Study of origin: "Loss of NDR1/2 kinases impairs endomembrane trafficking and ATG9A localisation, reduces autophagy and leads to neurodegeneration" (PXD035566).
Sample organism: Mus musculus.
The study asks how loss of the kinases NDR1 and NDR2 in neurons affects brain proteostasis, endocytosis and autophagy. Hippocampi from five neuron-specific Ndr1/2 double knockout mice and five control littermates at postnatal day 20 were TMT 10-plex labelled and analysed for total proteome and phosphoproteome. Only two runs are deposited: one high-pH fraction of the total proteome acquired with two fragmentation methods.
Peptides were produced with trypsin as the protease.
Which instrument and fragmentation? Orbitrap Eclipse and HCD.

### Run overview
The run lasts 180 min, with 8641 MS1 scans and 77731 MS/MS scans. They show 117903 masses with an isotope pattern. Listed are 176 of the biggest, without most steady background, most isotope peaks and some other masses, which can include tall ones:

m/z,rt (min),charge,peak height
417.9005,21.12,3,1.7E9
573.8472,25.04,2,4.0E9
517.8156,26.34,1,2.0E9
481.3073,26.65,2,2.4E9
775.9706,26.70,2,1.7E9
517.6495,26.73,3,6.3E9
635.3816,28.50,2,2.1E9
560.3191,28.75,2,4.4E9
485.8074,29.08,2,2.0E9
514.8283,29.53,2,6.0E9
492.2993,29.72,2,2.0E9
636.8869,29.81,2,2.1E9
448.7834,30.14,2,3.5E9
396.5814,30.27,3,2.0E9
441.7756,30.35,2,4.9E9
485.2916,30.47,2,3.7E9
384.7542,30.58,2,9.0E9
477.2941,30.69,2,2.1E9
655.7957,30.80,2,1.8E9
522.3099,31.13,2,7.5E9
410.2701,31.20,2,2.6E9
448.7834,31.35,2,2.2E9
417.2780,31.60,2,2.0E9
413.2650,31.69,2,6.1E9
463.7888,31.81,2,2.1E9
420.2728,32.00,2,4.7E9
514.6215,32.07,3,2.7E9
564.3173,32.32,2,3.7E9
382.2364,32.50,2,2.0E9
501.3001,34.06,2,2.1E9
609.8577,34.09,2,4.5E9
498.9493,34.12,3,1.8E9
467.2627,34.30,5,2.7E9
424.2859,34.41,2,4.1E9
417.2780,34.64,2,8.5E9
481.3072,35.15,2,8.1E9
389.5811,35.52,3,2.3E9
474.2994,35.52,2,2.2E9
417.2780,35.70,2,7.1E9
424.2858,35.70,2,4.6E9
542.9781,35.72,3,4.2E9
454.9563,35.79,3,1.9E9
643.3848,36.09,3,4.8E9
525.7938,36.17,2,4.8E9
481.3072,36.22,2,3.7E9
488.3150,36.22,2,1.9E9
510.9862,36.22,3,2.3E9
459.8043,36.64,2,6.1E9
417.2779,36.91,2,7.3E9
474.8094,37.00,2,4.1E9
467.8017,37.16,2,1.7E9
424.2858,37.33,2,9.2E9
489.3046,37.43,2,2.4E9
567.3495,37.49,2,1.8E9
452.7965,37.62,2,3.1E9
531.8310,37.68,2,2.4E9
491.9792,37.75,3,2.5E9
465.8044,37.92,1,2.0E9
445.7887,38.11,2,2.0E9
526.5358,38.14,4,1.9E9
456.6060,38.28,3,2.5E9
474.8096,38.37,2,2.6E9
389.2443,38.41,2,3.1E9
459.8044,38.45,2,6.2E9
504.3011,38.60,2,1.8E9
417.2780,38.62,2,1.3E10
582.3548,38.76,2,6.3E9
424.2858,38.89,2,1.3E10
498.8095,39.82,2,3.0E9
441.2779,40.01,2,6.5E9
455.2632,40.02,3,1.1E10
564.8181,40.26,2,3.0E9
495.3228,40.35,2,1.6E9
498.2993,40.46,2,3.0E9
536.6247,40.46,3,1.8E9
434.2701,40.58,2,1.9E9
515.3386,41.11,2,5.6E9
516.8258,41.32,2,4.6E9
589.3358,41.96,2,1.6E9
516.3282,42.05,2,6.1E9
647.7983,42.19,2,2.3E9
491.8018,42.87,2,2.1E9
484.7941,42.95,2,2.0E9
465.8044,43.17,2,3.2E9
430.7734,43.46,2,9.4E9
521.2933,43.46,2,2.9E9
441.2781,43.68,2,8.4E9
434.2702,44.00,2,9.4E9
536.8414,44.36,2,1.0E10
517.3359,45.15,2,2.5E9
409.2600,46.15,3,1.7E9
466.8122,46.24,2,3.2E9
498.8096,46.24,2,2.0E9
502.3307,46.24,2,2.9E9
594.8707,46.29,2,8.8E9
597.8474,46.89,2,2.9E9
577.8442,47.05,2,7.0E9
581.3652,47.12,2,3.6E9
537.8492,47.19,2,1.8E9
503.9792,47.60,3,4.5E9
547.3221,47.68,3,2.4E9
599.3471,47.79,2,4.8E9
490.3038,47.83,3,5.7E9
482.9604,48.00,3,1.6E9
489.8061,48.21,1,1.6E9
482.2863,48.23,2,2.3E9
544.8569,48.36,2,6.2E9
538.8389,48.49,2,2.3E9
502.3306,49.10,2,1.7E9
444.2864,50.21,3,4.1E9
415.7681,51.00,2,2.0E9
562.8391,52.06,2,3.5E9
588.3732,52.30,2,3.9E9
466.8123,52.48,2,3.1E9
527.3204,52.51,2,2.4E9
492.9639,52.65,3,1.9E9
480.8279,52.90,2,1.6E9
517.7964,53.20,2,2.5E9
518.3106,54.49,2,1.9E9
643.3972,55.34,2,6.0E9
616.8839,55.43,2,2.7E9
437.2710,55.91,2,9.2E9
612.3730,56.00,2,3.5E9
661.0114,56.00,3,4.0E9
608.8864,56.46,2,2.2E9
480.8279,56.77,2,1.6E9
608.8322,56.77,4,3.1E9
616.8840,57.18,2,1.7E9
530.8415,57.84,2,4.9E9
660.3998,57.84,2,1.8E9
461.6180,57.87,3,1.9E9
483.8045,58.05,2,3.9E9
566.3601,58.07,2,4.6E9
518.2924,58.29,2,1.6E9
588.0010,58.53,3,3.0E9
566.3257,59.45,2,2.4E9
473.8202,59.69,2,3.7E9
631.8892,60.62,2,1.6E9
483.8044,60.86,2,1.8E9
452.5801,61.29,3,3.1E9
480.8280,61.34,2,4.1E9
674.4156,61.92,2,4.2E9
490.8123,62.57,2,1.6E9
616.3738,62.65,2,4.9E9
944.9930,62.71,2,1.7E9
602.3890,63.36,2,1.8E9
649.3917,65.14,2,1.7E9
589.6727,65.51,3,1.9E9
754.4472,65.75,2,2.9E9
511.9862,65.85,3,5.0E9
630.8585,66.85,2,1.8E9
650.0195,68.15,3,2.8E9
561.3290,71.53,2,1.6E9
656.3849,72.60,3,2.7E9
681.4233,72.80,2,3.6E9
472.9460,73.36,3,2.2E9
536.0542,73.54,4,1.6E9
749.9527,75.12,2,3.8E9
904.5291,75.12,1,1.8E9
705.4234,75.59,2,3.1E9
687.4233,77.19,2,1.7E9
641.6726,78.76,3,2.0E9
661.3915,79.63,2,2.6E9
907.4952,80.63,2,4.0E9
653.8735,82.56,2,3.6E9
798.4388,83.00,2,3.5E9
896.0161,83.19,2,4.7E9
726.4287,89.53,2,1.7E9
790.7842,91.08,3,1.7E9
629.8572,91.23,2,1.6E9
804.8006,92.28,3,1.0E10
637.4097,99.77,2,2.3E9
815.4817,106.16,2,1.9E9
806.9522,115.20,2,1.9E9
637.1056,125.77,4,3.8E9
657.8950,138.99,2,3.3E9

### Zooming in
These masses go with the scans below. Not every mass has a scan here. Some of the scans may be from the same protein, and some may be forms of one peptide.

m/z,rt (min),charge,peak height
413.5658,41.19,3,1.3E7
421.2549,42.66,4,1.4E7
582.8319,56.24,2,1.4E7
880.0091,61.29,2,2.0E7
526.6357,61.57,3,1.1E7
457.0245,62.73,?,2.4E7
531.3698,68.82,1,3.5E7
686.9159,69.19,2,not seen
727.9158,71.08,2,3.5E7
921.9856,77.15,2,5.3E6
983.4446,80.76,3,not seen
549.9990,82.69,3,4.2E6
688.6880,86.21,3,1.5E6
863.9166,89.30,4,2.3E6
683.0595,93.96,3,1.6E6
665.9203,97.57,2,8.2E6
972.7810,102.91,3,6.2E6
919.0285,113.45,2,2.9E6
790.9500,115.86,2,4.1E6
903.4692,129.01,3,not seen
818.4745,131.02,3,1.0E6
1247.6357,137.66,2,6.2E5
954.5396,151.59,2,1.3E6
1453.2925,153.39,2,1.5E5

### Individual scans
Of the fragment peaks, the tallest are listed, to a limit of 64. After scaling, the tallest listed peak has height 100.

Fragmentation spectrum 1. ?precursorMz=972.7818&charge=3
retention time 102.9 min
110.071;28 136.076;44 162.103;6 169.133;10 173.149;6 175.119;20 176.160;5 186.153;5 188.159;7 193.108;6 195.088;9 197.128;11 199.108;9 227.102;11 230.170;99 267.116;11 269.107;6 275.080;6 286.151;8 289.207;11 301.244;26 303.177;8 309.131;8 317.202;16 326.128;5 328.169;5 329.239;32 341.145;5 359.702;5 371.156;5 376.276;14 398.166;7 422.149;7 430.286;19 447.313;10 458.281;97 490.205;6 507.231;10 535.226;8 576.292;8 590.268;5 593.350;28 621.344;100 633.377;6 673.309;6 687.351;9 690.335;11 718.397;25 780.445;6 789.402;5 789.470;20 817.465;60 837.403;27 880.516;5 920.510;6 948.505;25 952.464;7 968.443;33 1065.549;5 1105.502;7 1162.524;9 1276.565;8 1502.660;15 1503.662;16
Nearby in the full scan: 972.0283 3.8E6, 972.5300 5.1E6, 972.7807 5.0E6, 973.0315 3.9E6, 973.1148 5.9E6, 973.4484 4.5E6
Assigned peaks: y1 175.119, y2 303.177, y4 576.292, y5 690.335, y6 837.403, y7 968.443, y8 1105.502, y9 1162.524, y10 1276.565, y12 1502.660, b1 329.239, b2 458.281, b3 621.344, b4 718.397, b5 817.465, b6 948.505, y2-NH3 286.151, y5-NH3 673.309, a1 301.244, a2 430.286, a3 593.350, a5 789.470, a6 920.510, internal-PV-CO 169.133, internal-GH 195.088, internal-PV 197.128, internal-PE-CO 199.108, internal-PE 227.102, internal-HM 269.107, internal-NC[Carbamidomethyl] 275.080, internal-NGH 309.131, internal-GHM 326.128, internal-PVM 328.169, internal-PEN 341.145, internal-PENG 398.166, internal-FNC[Carbamidomethyl] 422.149, internal-PENGH 535.226, immonium H 110.071, immonium Y 136.076, whole tag 230.170, y12 isotope 1503.662
Top hit: [TMT6plex]-VEYPVMYSTDPENGHMFNC[Carbamidomethyl]IQR - 99%

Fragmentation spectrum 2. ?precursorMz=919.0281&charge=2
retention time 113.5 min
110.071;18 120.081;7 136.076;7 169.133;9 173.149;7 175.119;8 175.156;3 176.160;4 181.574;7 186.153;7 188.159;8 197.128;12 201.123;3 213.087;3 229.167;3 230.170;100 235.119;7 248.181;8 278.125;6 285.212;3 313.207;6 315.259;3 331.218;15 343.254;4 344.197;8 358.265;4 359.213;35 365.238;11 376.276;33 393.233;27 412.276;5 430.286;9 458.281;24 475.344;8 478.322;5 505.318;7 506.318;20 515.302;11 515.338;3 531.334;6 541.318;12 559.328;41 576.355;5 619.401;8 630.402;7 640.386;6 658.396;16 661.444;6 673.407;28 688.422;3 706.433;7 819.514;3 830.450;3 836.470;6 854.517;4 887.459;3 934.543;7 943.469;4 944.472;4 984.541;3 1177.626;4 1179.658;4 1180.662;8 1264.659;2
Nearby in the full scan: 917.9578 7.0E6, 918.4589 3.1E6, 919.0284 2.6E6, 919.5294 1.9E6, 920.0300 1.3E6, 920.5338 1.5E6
Assigned peaks: y1 376.276, y2 505.318, y3 576.355, y4 673.407, y5 836.470, y8 1179.658, b1 359.213, b2 458.281, b3 559.328, b4 658.396, b6 854.517, y1-H2O 358.265, b3-H2O 541.318, b4-H2O 640.386, a1 331.218, a2 430.286, a3 531.334, a4 630.402, internal-PVF 344.197, immonium F 120.081, immonium Y 136.076, whole tag 230.170
Top hit: [TMT6plex]-EVTVPVFYPAEK[TMT6plex] - 99%

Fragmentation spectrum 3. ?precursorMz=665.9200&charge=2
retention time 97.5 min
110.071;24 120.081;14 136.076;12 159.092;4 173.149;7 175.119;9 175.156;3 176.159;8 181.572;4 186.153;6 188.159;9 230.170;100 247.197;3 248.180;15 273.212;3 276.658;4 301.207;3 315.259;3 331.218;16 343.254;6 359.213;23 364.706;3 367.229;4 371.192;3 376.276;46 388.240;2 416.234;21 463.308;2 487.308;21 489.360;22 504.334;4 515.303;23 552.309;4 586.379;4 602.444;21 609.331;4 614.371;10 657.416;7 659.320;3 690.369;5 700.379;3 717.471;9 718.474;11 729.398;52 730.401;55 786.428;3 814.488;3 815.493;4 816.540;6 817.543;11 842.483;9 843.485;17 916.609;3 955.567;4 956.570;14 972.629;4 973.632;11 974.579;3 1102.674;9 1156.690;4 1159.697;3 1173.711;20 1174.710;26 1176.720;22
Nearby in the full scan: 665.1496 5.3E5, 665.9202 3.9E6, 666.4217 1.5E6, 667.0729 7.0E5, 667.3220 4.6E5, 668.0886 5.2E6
Assigned peaks: y1 376.276, y2 489.360, y3 602.444, y4 717.471, y5 816.540, y7 972.629, b1 359.213, b2 416.234, b3 515.303, b4 614.371, b5 729.398, b6 842.483, b7 955.567, a1 331.218, a2 388.240, a3 487.308, a4 586.379, a6 814.488, internal-GVVD 371.192, whole tag 230.170
Top hit: [TMT6plex]-EGVVDILK[TMT6plex] - 99%

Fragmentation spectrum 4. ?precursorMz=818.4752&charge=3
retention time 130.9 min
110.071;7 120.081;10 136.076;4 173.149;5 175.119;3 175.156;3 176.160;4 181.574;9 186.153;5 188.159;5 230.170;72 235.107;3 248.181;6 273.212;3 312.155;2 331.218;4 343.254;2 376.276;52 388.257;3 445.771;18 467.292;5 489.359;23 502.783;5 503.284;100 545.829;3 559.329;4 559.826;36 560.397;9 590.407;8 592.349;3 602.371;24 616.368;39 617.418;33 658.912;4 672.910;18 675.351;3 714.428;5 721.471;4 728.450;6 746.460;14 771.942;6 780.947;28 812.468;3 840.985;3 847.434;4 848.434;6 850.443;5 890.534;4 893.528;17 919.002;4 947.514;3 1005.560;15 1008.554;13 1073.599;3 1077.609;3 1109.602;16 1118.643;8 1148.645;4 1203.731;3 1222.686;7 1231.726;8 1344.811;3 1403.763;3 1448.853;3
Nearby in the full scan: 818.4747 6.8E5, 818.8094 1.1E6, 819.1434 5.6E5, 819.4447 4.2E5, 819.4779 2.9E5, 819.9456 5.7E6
Assigned peaks: y1 376.276, y2 489.359, y3 560.397, y4 617.418, y5 746.460, y6 893.528, y7 1008.554, y8 1109.602, y9 1222.686, y11 1448.853, b1 331.218, b3^2 388.257, b4 890.534, b4^2 445.771, b5 1005.560, b5^2 503.284, b6 1118.643, b6^2 559.826, b7 1231.726, b7^2 616.368, b8 1344.811, b8^2 672.910, b10^2 780.947, b12^2 919.002, b13^2 947.514, y5-H2O 728.450, b9-H2O^2 714.428, b10-H2O^2 771.942, a7 1203.731, precursor-H2O^3 812.468, internal-SK[TMT6plex]DD 675.351, immonium F 120.081, whole tag 230.170
Top hit: [TMT6plex]-TSK[TMT6plex]DDLLLTDFEGALK[TMT6plex] - 99%

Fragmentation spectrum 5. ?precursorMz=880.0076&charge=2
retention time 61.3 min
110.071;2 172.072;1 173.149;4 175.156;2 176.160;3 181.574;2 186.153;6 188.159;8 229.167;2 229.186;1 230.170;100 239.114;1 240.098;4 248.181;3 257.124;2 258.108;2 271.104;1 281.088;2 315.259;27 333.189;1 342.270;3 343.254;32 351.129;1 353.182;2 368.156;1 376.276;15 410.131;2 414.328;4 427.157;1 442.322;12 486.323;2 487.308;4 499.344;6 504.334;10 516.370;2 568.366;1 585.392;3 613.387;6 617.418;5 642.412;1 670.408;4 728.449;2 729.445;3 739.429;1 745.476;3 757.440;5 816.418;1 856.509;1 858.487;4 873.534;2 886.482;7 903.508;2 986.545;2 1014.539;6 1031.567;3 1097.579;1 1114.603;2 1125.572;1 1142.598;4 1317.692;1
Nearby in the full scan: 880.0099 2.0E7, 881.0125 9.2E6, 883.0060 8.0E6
Assigned peaks: y1 376.276, y2 504.334, y3 617.418, y4 745.476, y5 873.534, y10 1317.692, b1 343.254, b2 442.322, b3 499.344, b4 613.387, b5 670.408, b6 757.440, b7 886.482, b8 1014.539, b9 1142.598, y2-H2O 486.323, y2-NH3 487.308, y4-NH3 728.449, y5-NH3 856.509, b6-H2O 739.429, b9-NH3 1125.572, a1 315.259, a2 414.328, a4 585.392, a5 642.412, a6 729.445, a7 858.487, a8 986.545, a9 1114.603, internal-GN 172.072, internal-EQ-H2O 240.098, internal-QQ 257.124, internal-EQ 258.108, whole tag 230.170
Top hit: [TMT6plex]-IVGNGSEQQLQK[TMT6plex] - 99%

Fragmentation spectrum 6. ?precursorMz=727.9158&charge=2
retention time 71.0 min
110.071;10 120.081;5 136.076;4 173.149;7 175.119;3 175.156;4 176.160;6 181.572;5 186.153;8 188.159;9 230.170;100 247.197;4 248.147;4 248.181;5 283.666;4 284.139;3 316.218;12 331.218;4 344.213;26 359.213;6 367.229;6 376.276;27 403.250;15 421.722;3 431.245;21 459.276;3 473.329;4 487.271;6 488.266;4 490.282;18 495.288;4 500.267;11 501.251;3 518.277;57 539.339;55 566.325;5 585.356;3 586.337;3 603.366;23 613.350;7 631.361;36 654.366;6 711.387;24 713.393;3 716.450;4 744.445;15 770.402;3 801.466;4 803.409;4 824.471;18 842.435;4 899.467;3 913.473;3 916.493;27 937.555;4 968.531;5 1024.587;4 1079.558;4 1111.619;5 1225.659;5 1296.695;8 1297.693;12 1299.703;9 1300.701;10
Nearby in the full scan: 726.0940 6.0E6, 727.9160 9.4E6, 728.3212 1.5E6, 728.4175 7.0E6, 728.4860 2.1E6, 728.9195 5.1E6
Assigned peaks: y1 376.276, y2 539.339, y3 654.366, y4 711.387, y5 824.471, y6 937.555, y7 1024.587, y8 1111.619, b1 344.213, b2 431.245, b3 518.277, b4 631.361, b5 744.445, b6 801.466, b7 916.493, b8 1079.558, b3-H2O 500.267, b3-NH3 501.251, b4-H2O 613.350, b7-NH3 899.467, a1 316.218, a2 403.250, a3 490.282, a4 603.366, a5 716.450, immonium Y 136.076, whole tag 230.170
Top hit: [TMT6plex]-NSSIIGDYK[TMT6plex] - 99%

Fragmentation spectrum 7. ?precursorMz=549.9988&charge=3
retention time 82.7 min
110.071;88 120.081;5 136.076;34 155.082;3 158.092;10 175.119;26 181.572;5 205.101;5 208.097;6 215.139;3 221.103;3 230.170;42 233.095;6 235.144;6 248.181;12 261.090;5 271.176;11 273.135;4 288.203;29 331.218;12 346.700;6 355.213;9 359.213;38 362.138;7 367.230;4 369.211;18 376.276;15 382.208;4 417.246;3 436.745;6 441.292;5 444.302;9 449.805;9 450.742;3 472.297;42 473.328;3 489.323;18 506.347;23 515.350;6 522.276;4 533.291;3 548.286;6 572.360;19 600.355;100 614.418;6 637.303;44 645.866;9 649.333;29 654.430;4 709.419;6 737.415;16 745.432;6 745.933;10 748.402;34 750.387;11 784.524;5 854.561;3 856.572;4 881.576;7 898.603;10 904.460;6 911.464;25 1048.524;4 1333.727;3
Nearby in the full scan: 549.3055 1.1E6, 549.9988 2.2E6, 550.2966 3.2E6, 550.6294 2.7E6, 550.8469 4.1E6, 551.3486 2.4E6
Assigned peaks: y1 376.276, y6 898.603, y6^2 449.805, y7^2 506.347, b1 359.213, b2 522.276, b3 637.303, b4 750.387, b6 904.460, y2-NH3 515.350, y3-NH3 614.418, y5-NH3 784.524, y6-NH3 881.576, y6-NH3^2 441.292, a1 331.218, immonium Y 136.076, whole tag 230.170
Top hit: [TMT6plex]-EYDIPGLVRK[TMT6plex] - 99%
Likely interfering peptide: [TMT6plex]-ELQHYVTMELR/3 at m/z 549.96, with y1 175.119, y2 288.203, y3 417.246, b2 472.297, y4 548.286, b3 600.355, y5 649.333, b4 737.415, y6 748.402, y7 911.464, y8 1048.524

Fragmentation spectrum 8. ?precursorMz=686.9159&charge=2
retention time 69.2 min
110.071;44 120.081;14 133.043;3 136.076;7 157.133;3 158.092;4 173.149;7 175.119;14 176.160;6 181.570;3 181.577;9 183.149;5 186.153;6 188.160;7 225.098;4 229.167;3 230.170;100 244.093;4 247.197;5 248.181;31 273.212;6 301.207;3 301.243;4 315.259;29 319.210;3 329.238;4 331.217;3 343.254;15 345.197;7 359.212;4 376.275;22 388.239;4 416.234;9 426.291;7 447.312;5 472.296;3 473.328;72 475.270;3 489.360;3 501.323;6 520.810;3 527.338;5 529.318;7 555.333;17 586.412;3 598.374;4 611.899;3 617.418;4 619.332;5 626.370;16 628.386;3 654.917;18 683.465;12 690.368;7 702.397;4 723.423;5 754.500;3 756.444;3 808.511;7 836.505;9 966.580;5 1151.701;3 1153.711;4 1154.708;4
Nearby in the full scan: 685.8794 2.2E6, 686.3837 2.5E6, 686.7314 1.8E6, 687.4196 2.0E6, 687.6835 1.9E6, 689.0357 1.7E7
Assigned peaks: y1 376.275, y2 473.328, y3 586.412, y4 683.465, y5 754.500, b1 343.254, b3 619.332, b4 690.368, y7-CH4SO 966.580, b2-CH4SO 426.291, b3-CH4SO 555.333, b4-CH4SO 626.370, b5-CH4SO 723.423, b6-CH4SO 836.505, a1 315.259, precursor-CH4SO^2 654.917, whole tag 230.170
Top hit: [TMT6plex]-IM[Oxidation]EAPIPK[TMT6plex] - 98%

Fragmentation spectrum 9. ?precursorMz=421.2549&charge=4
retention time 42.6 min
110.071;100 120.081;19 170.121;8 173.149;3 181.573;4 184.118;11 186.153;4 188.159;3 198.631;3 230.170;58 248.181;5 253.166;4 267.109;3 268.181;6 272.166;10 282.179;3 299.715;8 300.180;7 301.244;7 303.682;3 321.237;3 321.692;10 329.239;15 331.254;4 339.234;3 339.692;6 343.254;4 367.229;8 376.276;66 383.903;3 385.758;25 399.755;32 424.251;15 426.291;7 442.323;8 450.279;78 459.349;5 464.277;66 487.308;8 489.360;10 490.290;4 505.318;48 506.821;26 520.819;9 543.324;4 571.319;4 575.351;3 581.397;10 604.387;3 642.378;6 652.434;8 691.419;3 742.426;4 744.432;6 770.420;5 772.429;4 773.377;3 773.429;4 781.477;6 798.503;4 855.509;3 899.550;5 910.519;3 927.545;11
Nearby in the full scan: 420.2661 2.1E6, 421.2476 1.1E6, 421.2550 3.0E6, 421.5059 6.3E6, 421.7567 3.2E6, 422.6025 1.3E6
Assigned peaks: y1 376.276, y2 505.318, y2^2 253.166, y3 642.378, y3^2 321.692, b1 329.239, b2 442.323, b3^2 299.715, b5 798.503, b5^2 399.755, b6 927.545, b6^2 464.277, b7^2 520.819, y2-H2O 487.308, b3-NH3 581.397, b4-NH3 652.434, b5-NH3 781.477, b6-NH3 910.519, a1 301.244, a6 899.550, internal-HE 267.109, immonium H 110.071, whole tag 230.170
Top hit: [TMT6plex]-VLRAEELHEK[TMT6plex] - 99%

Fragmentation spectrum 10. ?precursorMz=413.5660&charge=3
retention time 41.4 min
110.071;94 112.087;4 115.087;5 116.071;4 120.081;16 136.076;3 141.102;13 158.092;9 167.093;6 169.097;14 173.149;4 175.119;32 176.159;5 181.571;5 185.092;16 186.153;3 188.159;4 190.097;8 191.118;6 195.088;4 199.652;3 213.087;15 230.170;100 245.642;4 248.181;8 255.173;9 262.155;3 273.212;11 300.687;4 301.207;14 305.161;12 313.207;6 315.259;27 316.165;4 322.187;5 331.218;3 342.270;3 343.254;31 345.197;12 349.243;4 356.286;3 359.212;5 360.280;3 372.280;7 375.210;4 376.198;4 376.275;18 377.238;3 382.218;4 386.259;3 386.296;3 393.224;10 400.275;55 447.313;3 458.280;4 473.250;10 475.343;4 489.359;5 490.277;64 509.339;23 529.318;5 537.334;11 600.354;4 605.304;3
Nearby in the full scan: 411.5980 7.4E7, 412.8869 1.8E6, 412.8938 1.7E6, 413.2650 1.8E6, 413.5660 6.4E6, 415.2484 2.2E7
Assigned peaks: y1 175.119, y2 322.187, y3 393.224, y4 490.277, y4^2 245.642, y5 605.304, b1 343.254, b2 400.275, b3 537.334, b5^2 375.210, y1-NH3 158.092, y2-NH3 305.161, y3-NH3 376.198, y4-NH3 473.250, a1 315.259, a2 372.280, a3 509.339, internal-PA-CO 141.102, internal-GH-CO 167.093, internal-PA 169.097, internal-PD-CO 185.092, internal-GH 195.088, internal-PD 213.087, internal-PAF 316.165, immonium H 110.071, immonium R-NH3 112.087, immonium F 120.081, whole tag 230.170
Top hit: [TMT6plex]-IGHPDPAFR - 99%

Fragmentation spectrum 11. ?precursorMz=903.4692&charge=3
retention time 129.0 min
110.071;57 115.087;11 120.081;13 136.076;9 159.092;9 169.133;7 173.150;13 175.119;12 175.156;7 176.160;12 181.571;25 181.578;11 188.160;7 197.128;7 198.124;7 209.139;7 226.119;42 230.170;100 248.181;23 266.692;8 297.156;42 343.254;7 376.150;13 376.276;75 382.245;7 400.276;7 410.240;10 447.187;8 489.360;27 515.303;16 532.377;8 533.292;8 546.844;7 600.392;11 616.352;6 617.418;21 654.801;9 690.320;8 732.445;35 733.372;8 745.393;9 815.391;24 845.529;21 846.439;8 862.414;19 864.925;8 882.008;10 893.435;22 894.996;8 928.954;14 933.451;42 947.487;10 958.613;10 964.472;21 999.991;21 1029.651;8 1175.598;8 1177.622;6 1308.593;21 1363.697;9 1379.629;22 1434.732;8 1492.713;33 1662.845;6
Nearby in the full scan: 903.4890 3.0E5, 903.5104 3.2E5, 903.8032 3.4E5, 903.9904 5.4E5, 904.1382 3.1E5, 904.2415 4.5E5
Assigned peaks: y1 376.276, y2 532.377, y2^2 266.692, y7 1177.622, y8 1363.697, y9 1434.732, y11 1662.845, b2 400.276, b3 515.303, b4 616.352, b5 745.393, b6 846.439, b7 947.487, b9 1175.598, immonium W 159.092, whole tag 230.170
Top hit: [TMT6plex]-GLDTETTVEVAWC[Carbamidomethyl]ELQDRK[TMT6plex] - 98%

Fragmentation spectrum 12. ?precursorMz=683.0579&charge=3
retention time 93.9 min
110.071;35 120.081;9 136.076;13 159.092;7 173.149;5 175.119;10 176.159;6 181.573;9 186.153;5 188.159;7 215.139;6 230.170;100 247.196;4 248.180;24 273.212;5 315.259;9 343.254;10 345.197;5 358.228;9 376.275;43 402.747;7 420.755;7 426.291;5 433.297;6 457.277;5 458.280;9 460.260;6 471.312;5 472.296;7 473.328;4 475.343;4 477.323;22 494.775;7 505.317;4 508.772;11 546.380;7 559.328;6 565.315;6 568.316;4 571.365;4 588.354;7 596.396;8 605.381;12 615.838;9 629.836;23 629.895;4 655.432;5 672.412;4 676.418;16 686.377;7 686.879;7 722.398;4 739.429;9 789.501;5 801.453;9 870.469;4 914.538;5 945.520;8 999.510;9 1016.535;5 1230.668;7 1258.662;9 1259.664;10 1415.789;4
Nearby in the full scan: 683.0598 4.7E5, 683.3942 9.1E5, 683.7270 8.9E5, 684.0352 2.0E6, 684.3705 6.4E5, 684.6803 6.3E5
Assigned peaks: y1 376.275, y2 477.323, y3 605.381, y4 676.418, y5 789.501, b1 358.228, b2 471.312, b6 1016.535, b6^2 508.772, b7^2 565.315, b8 1258.662, b8^2 629.836, b9^2 686.377, y3-NH3 588.354, b4-NH3 739.429, b5-NH3 870.469, b6-NH3 999.510, a8 1230.668, whole tag 230.170, b9^2 isotope 686.879, b8 isotope 1259.664
Top hit: [TMT6plex]-QLREMELELAQTK[TMT6plex] - 99%

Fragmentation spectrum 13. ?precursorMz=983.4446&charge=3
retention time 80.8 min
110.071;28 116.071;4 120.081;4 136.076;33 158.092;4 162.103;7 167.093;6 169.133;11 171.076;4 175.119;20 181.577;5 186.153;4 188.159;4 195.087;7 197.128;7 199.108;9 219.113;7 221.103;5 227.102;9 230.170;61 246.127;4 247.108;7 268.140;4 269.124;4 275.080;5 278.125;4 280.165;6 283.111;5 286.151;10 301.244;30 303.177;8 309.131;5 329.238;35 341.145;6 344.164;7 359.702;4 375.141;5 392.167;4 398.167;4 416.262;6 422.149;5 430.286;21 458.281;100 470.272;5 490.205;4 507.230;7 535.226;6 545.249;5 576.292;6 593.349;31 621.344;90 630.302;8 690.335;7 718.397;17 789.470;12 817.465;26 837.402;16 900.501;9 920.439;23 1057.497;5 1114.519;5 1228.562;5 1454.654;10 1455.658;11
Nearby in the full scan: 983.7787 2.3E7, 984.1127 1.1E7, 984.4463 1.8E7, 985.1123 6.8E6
Relative to scan 1, this peptide measures about 31.99 Da heavier. Shared peaks include scan 1's b3, b4, b5, y1, y2, y4, y5 and y6.
Assigned peaks: y1 175.119, y2 303.177, y3 416.262, y4 576.292, y5 690.335, y6 837.402, b1 329.238, b2 458.281, b3 621.344, b4 718.397, b5 817.465, y1-NH3 158.092, y2-NH3 286.151, y7-CH4SO 920.439, y8-CH4SO 1057.497, y9-CH4SO 1114.519, y10-CH4SO 1228.562, y12-CH4SO 1454.654, b6-CH4SO 900.501, a1 301.244, a2 430.286, a3 593.349, a5 789.470, internal-GH-CO 167.093, internal-PV-CO 169.133, internal-GH 195.087, internal-PV 197.128, internal-PE-CO 199.108, internal-PE 227.102, internal-NC[Carbamidomethyl] 275.080, internal-NGH 309.131, internal-PEN 341.145, internal-PVM[Oxidation] 344.164, internal-PENG 398.167, internal-FNC[Carbamidomethyl] 422.149, internal-YPVM[Oxidation] 507.230, internal-PENGH 535.226, immonium H 110.071, immonium F 120.081, immonium Y 136.076, whole tag 230.170, y12-CH4SO isotope 1455.658
Top hit: [TMT6plex]-VEYPVM[Oxidation]YSTDPENGHM[Oxidation]FNC[Carbamidomethyl]IQR - 99%

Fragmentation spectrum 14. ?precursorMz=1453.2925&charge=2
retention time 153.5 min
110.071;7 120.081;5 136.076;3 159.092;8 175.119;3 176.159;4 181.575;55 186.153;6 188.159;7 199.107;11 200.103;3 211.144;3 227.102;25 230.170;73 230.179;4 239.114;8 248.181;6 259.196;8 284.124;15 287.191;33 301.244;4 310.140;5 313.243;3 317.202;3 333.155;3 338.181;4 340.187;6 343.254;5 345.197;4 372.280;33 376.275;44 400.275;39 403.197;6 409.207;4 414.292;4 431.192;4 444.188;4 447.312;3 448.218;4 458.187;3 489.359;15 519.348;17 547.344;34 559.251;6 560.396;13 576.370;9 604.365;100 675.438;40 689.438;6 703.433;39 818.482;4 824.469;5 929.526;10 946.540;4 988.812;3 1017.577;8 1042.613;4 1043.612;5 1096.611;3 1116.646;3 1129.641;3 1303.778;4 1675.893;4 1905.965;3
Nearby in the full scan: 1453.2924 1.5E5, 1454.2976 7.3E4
Assigned peaks: y1 376.275, y2 489.359, y3 560.396, y4 689.438, y5 818.482, y6 946.540, y7 1017.577, y8 1116.646, b1 287.191, b2 400.275, b3 547.344, b4 604.365, b5 703.433, b7 929.526, b8 1042.613, b9 1129.641, a1 259.196, a2 372.280, a3 519.348, a4 576.370, a5 675.438, internal-TP 199.107, internal-AQ 200.103, internal-PE 227.102, internal-PEG 284.124, internal-GFQ 333.155, internal-PEL 340.187, internal-PEGF 431.192, internal-AQEE 458.187, internal-PEGFQ 559.251, immonium F 120.081, whole tag 230.170, b8 isotope 1043.612
Top hit: [TMT6plex]-GLFGVPELSTPEGFQVAQEEALK[TMT6plex] via the M+1 peak - 99%

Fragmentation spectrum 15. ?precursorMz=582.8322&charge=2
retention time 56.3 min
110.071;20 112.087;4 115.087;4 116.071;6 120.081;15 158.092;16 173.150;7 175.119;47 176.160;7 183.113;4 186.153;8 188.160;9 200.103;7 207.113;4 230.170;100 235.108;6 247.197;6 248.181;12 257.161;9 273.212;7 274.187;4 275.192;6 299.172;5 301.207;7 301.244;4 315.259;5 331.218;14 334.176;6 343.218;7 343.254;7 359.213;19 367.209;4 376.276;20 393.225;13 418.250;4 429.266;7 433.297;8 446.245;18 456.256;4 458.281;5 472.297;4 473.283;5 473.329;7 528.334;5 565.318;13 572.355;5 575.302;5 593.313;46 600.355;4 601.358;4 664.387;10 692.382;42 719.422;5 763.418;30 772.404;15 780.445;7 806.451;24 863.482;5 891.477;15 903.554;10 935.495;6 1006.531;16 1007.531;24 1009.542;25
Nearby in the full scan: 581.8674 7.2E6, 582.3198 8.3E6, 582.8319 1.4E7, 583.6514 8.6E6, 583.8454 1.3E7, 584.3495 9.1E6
Assigned peaks: y1 175.119, y2 274.187, y4 473.283, y5 572.355, y6 719.422, y7 806.451, b1 359.213, b2 446.245, b3 593.313, b4 692.382, b5 763.418, b6 891.477, y1-NH3 158.092, y2-NH3 257.161, y4-NH3 456.256, b3-H2O 575.302, a1 331.218, a2 418.250, a3 565.318, a4 664.387, a6 863.482, internal-AQ 200.103, internal-SF-CO 207.113, internal-SF 235.108, internal-VAQ 299.172, internal-SFV 334.176, immonium R-NH3 112.087, immonium F 120.081, whole tag 230.170
Top hit: [TMT6plex]-ESFVAQVR - 99%

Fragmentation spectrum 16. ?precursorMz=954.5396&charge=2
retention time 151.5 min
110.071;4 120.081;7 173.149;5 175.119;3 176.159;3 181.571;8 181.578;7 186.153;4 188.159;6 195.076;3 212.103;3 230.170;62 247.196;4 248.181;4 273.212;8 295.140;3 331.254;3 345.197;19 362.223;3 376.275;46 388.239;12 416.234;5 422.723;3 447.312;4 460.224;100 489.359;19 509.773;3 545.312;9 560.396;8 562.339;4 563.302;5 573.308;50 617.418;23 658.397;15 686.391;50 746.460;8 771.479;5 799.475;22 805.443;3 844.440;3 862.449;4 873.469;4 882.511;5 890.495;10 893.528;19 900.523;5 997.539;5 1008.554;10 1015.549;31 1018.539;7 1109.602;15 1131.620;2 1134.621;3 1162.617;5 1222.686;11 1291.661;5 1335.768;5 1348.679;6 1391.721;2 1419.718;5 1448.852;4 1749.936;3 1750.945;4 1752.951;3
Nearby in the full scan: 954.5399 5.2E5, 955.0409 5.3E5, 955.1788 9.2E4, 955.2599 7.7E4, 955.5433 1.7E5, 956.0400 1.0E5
Relative to scan 4, the neutral mass is about 545.34 Da lighter. The peaks in common include scan 4's y3, y4, y5, y6, y7, y8, y9 and y11. Shifted by that mass: that scan's b4 to 345.197 (b1 here), b5 to 460.224 (b2 here), b6 to 573.308 (b3 here), b7 to 686.391 (b4 here), b8 to 799.475 (b5 here).
Assigned peaks: y1 376.275, y2 489.359, y3 560.396, y4 617.418, y5 746.460, y6 893.528, y7 1008.554, y8 1109.602, y9 1222.686, y10 1335.768, y11 1448.852, b1 345.197, b2 460.224, b3 573.308, b4 686.391, b5 799.475, b6 900.523, b7 1015.549, b8 1162.617, b9 1291.661, b10 1348.679, b11 1419.718, b6-H2O 882.511, b7-H2O 997.539, a3 545.312, a4 658.397, a5 771.479, a8 1134.621, a11 1391.721, immonium F 120.081, whole tag 230.170
Top hit: [TMT6plex]-DDLLLTDFEGALK[TMT6plex] - 99%

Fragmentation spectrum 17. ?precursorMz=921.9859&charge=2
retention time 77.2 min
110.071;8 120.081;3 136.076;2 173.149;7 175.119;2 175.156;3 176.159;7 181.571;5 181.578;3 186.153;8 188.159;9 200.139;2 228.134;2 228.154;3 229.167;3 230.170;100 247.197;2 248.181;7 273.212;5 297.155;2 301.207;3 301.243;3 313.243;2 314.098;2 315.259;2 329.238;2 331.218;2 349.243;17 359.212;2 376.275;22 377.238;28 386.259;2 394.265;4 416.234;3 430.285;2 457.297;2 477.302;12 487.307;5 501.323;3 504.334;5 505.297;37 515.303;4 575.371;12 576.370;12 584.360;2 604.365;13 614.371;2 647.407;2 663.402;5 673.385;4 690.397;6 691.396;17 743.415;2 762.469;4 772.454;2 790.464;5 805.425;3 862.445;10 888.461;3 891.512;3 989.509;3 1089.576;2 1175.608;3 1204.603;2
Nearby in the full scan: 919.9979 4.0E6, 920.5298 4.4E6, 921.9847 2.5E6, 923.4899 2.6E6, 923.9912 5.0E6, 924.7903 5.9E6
Assigned peaks: y1 376.275, y2 504.334, y3 575.371, y4 690.397, y5 805.425, b1 377.238, b2 505.297, b3 604.365, b4 691.396, b5 790.464, b6 891.512, y2-NH3 487.307, y6-CH4SO 888.461, y7-CH4SO 989.509, y9-CH4SO 1175.608, b4-H2O 673.385, b5-H2O 772.454, b8-CH4SO 1089.576, b9-CH4SO 1204.603, a1 349.243, a2 477.302, a3 576.370, a4 663.402, a5 762.469, internal-QV-CO 200.139, internal-QV 228.134, immonium F 120.081, whole tag 230.170
Top hit: [TMT6plex]-FQVSVTM[Oxidation]DDAQK[TMT6plex] - 99%

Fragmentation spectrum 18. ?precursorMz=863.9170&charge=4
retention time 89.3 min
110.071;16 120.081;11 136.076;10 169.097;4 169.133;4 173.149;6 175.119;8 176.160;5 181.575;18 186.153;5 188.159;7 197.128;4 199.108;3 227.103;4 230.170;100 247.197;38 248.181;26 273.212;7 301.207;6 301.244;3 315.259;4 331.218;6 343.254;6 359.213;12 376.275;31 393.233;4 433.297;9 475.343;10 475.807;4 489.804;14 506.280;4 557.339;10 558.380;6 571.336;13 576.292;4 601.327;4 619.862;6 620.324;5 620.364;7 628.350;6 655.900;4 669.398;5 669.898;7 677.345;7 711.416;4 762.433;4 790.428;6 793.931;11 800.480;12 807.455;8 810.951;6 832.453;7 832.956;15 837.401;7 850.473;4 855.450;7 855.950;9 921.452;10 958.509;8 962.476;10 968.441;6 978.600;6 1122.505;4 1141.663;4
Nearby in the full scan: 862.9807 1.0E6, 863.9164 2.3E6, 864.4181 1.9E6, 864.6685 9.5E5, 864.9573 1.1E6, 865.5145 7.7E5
Relative to scan 13, the neutral mass is about 504.33 Da heavier. Recurring here: scan 13's y1, y4 and y6.
Assigned peaks: y1 175.119, y4 576.292, y6 837.401, y7 968.441, b1 393.233, b4 978.600, b4^2 489.804, b5 1141.663, b5^2 571.336, b6^2 619.862, b7^2 669.398, immonium H 110.071, immonium F 120.081, immonium Y 136.076, whole tag 230.170, b6^2 isotope 620.364, b7^2 isotope 669.898
Top hit: [TMT6plex]-YK[TMT6plex]VEYPVM[Oxidation]YSTDPENGHMFNC[Carbamidomethyl]IQR - 80% / [TMT6plex]-YK[TMT6plex]VEYPVMYSTDPENGHM[Oxidation]FNC[Carbamidomethyl]IQR - 5%
Localization is not certain.

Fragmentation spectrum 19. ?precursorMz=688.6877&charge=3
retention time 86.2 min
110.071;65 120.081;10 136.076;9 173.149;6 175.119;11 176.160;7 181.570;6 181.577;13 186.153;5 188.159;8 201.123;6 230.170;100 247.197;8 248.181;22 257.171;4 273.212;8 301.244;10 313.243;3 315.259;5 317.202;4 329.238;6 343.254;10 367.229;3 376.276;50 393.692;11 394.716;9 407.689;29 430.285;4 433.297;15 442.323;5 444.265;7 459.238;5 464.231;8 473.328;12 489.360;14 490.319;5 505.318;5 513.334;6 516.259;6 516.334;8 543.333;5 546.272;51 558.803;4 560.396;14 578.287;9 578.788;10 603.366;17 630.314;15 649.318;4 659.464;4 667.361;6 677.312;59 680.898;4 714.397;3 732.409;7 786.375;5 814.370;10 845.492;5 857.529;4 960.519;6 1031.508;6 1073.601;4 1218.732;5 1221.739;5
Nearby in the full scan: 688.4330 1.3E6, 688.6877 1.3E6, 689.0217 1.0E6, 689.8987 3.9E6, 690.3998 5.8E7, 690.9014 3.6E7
Assigned peaks: y1 376.276, y2 433.297, y4 667.361, b3 546.272, b4 677.312, b5 814.370, b5^2 407.689, b6^2 464.231, b8^2 578.287, y3-CH4SO 516.334, y4-CH4SO 603.366, y5-CH4SO 732.409, y6-CH4SO 845.492, y7-CH4SO 960.519, y8-CH4SO 1073.601, a4 649.318, a5 786.375, immonium H 110.071, whole tag 230.170, b8^2 isotope 578.788
Top hit: [TMT6plex]-NSDMHLLDLESM[Oxidation]GK[TMT6plex] - 98%

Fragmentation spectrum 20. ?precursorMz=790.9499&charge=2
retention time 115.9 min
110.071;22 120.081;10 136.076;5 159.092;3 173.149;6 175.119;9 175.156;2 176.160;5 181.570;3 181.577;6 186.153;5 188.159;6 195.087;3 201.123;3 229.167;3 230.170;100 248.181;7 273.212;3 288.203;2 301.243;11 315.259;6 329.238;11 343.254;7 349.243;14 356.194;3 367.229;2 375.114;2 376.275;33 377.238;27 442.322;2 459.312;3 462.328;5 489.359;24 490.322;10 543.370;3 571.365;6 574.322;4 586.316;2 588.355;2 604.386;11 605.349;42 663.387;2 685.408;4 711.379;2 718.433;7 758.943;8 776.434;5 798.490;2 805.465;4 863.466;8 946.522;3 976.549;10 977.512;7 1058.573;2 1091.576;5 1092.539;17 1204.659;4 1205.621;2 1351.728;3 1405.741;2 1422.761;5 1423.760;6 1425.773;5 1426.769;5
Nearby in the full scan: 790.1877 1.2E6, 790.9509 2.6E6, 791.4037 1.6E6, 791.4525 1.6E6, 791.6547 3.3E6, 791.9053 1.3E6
Assigned peaks: y1 376.275, y2 489.359, y3 604.386, y5 776.434, y6 863.466, y7 976.549, y8 1091.576, y9 1204.659, b1 377.238, b2 490.322, b3 605.349, b4 718.433, b5 805.465, b7 977.512, b8 1092.539, b9 1205.621, a1 349.243, a2 462.328, internal-LS 201.123, internal-SGDD 375.114, immonium F 120.081, whole tag 230.170
Top hit: [TMT6plex]-FIDLSGDDIK[TMT6plex] - 99%

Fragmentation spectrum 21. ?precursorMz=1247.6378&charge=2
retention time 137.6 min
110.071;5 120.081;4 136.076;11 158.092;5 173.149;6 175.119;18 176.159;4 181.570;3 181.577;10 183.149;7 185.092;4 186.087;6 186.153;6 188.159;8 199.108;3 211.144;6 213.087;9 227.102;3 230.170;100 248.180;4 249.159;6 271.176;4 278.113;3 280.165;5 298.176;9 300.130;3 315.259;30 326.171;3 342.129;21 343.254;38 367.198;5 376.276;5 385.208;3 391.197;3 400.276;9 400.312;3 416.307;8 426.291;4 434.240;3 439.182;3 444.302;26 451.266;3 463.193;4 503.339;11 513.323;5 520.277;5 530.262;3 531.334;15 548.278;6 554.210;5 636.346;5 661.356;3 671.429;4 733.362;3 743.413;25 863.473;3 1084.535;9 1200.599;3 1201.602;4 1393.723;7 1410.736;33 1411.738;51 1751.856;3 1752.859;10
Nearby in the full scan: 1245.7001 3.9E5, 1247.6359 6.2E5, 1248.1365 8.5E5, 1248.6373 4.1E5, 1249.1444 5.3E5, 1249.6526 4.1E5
Assigned peaks: y1 175.119, y3 451.266, y5 636.346, y7 863.473, y10 1200.599, y12 1410.736, y15 1751.856, b1 343.254, b2 444.302, b3 531.334, b5 743.413, b8 1084.535, y1-NH3 158.092, y2-NH3 271.176, y3-NH3 434.240, y4-NH3 548.278, y6-NH3 733.362, b2-H2O 426.291, b3-H2O 513.323, a1 315.259, a2 416.307, a3 503.339, internal-PL-CO 183.149, internal-SP 185.092, internal-NA 186.087, internal-PE-CO 199.108, internal-PL 211.144, internal-PD 213.087, internal-PE 227.102, internal-NY 278.113, internal-PLS-H2O 280.165, internal-PLS 298.176, internal-NAN 300.130, internal-DPL 326.171, internal-DPE 342.129, internal-PLSS 385.208, internal-YIN 391.197, internal-PDPE 439.182, internal-NANY 463.193, internal-PDPED 554.210, internal-PLSSYI 661.356, immonium Y 136.076, whole tag 230.170, y10 isotope 1201.602, y12 isotope 1411.738
Top hit: [TMT6plex]-LTSPDPEDPLSSYINANYIR - 99%

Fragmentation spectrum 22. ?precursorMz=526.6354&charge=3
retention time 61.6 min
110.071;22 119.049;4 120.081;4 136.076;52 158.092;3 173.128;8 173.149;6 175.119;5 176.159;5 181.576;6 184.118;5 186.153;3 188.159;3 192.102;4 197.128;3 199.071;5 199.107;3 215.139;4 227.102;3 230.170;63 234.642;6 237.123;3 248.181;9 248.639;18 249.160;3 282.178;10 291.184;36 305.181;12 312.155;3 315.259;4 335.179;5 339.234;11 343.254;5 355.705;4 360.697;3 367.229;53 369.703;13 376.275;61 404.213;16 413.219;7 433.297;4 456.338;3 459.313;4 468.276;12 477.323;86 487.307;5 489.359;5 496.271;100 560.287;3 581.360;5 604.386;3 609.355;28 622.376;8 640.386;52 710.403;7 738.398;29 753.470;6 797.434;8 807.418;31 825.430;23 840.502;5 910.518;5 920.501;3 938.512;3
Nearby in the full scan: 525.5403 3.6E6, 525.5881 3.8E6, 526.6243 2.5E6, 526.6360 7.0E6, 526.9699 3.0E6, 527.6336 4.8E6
Assigned peaks: y1 376.275, y2 477.323, y3 640.386, y4 753.470, y5 840.502, b1 367.229, b1^2 184.118, b2 496.271, b2^2 248.639, b3 609.355, b3^2 305.181, b4 738.398, b4^2 369.703, b5 825.430, b5^2 413.219, b6 938.512, y2-H2O 459.313, y3-H2O 622.376, b4-H2O^2 360.697, b5-H2O 807.418, b5-H2O^2 404.213, b6-H2O 920.501, a1 339.234, a2 468.276, a3 581.360, a4 710.403, a5 797.434, a6 910.518, immonium H 110.071, immonium Y 136.076, whole tag 230.170
Top hit: [TMT6plex]-HEIESLYTK[TMT6plex] - 99%

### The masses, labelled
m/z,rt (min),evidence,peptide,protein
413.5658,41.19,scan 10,[TMT6plex]-IGHPDPAFR,Mipep
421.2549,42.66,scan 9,[TMT6plex]-VLRAEELHEK[TMT6plex],Ptpn5
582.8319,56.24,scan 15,[TMT6plex]-ESFVAQVR,Wnk1
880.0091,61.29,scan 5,[TMT6plex]-IVGNGSEQQLQK[TMT6plex],Rabgap1
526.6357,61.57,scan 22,[TMT6plex]-HEIESLYTK[TMT6plex],Wnk1
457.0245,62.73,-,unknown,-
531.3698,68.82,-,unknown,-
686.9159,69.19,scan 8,[TMT6plex]-IM[Oxidation]EAPIPK[TMT6plex],Hmgn5
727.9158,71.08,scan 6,[TMT6plex]-NSSIIGDYK[TMT6plex],Rabgap1
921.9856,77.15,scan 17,[TMT6plex]-FQVSVTM[Oxidation]DDAQK[TMT6plex],Wnk1
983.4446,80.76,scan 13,[TMT6plex]-VEYPVM[Oxidation]YSTDPENGHM[Oxidation]FNC[Carbamidomethyl]IQR,Mgst3
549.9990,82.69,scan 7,[TMT6plex]-EYDIPGLVRK[TMT6plex],Ptpn5
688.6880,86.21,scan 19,[TMT6plex]-NSDMHLLDLESM[Oxidation]GK[TMT6plex],Rabgap1
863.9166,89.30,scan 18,[TMT6plex]-YK[TMT6plex]VEYPVM[Oxidation]YSTDPENGHMFNC[Carbamidomethyl]IQR (site uncertain),Mgst3
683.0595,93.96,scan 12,[TMT6plex]-QLREMELELAQTK[TMT6plex],Rabgap1 (or a close relative)
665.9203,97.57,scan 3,[TMT6plex]-EGVVDILK[TMT6plex],Ptpn5
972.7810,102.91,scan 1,[TMT6plex]-VEYPVMYSTDPENGHMFNC[Carbamidomethyl]IQR,Mgst3
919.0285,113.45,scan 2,[TMT6plex]-EVTVPVFYPAEK[TMT6plex],Mcam
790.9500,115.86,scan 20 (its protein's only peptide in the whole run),[TMT6plex]-FIDLSGDDIK[TMT6plex],Syndig1 (rests on one peptide)
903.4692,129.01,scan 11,[TMT6plex]-GLDTETTVEVAWC[Carbamidomethyl]ELQDRK[TMT6plex],Wnk1
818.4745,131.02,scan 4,[TMT6plex]-TSK[TMT6plex]DDLLLTDFEGALK[TMT6plex],Rabgap1
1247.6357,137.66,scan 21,[TMT6plex]-LTSPDPEDPLSSYINANYIR,Ptpn5
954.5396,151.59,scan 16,[TMT6plex]-DDLLLTDFEGALK[TMT6plex],Rabgap1
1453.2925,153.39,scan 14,[TMT6plex]-GLFGVPELSTPEGFQVAQEEALK[TMT6plex] via the M+1 peak,Mipep

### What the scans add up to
- Scans 1, 13 and 18: 2 peptides of Glutathione S-transferase 3, mitochondrial (Mgst3, Q9CPU4). These scans cover residues 36-59 of its 153 residues.
- Scans 3, 7, 9 and 21: 4 peptides of Tyrosine-protein phosphatase non-receptor type 5 (Ptpn5, P54830). These scans cover residues 260-269, 292-301, 317-336 and 495-502 of its 541 residues.
- Scans 4, 5, 6, 12, 16 and 19: 6 peptides of Rab GTPase-activating protein 1 (Rabgap1, A2AWA9). These scans cover residues 51-62, 354-367, 761-776, 925-933 and 1001-1013 of its 1064 residues. 1 of the peptides could also come from a close relative.
- Scans 10 and 14: 2 peptides of Mitochondrial intermediate peptidase (Mipep, A6H611). These scans cover residues 62-84 and 125-133 of its 711 residues.
- Scans 11, 15, 17 and 22: 4 peptides of Serine/threonine-protein kinase WNK1 (Wnk1, P83741). These scans cover residues 238-256, 1170-1177, 1855-1866 and 2091-2099 of its 2377 residues.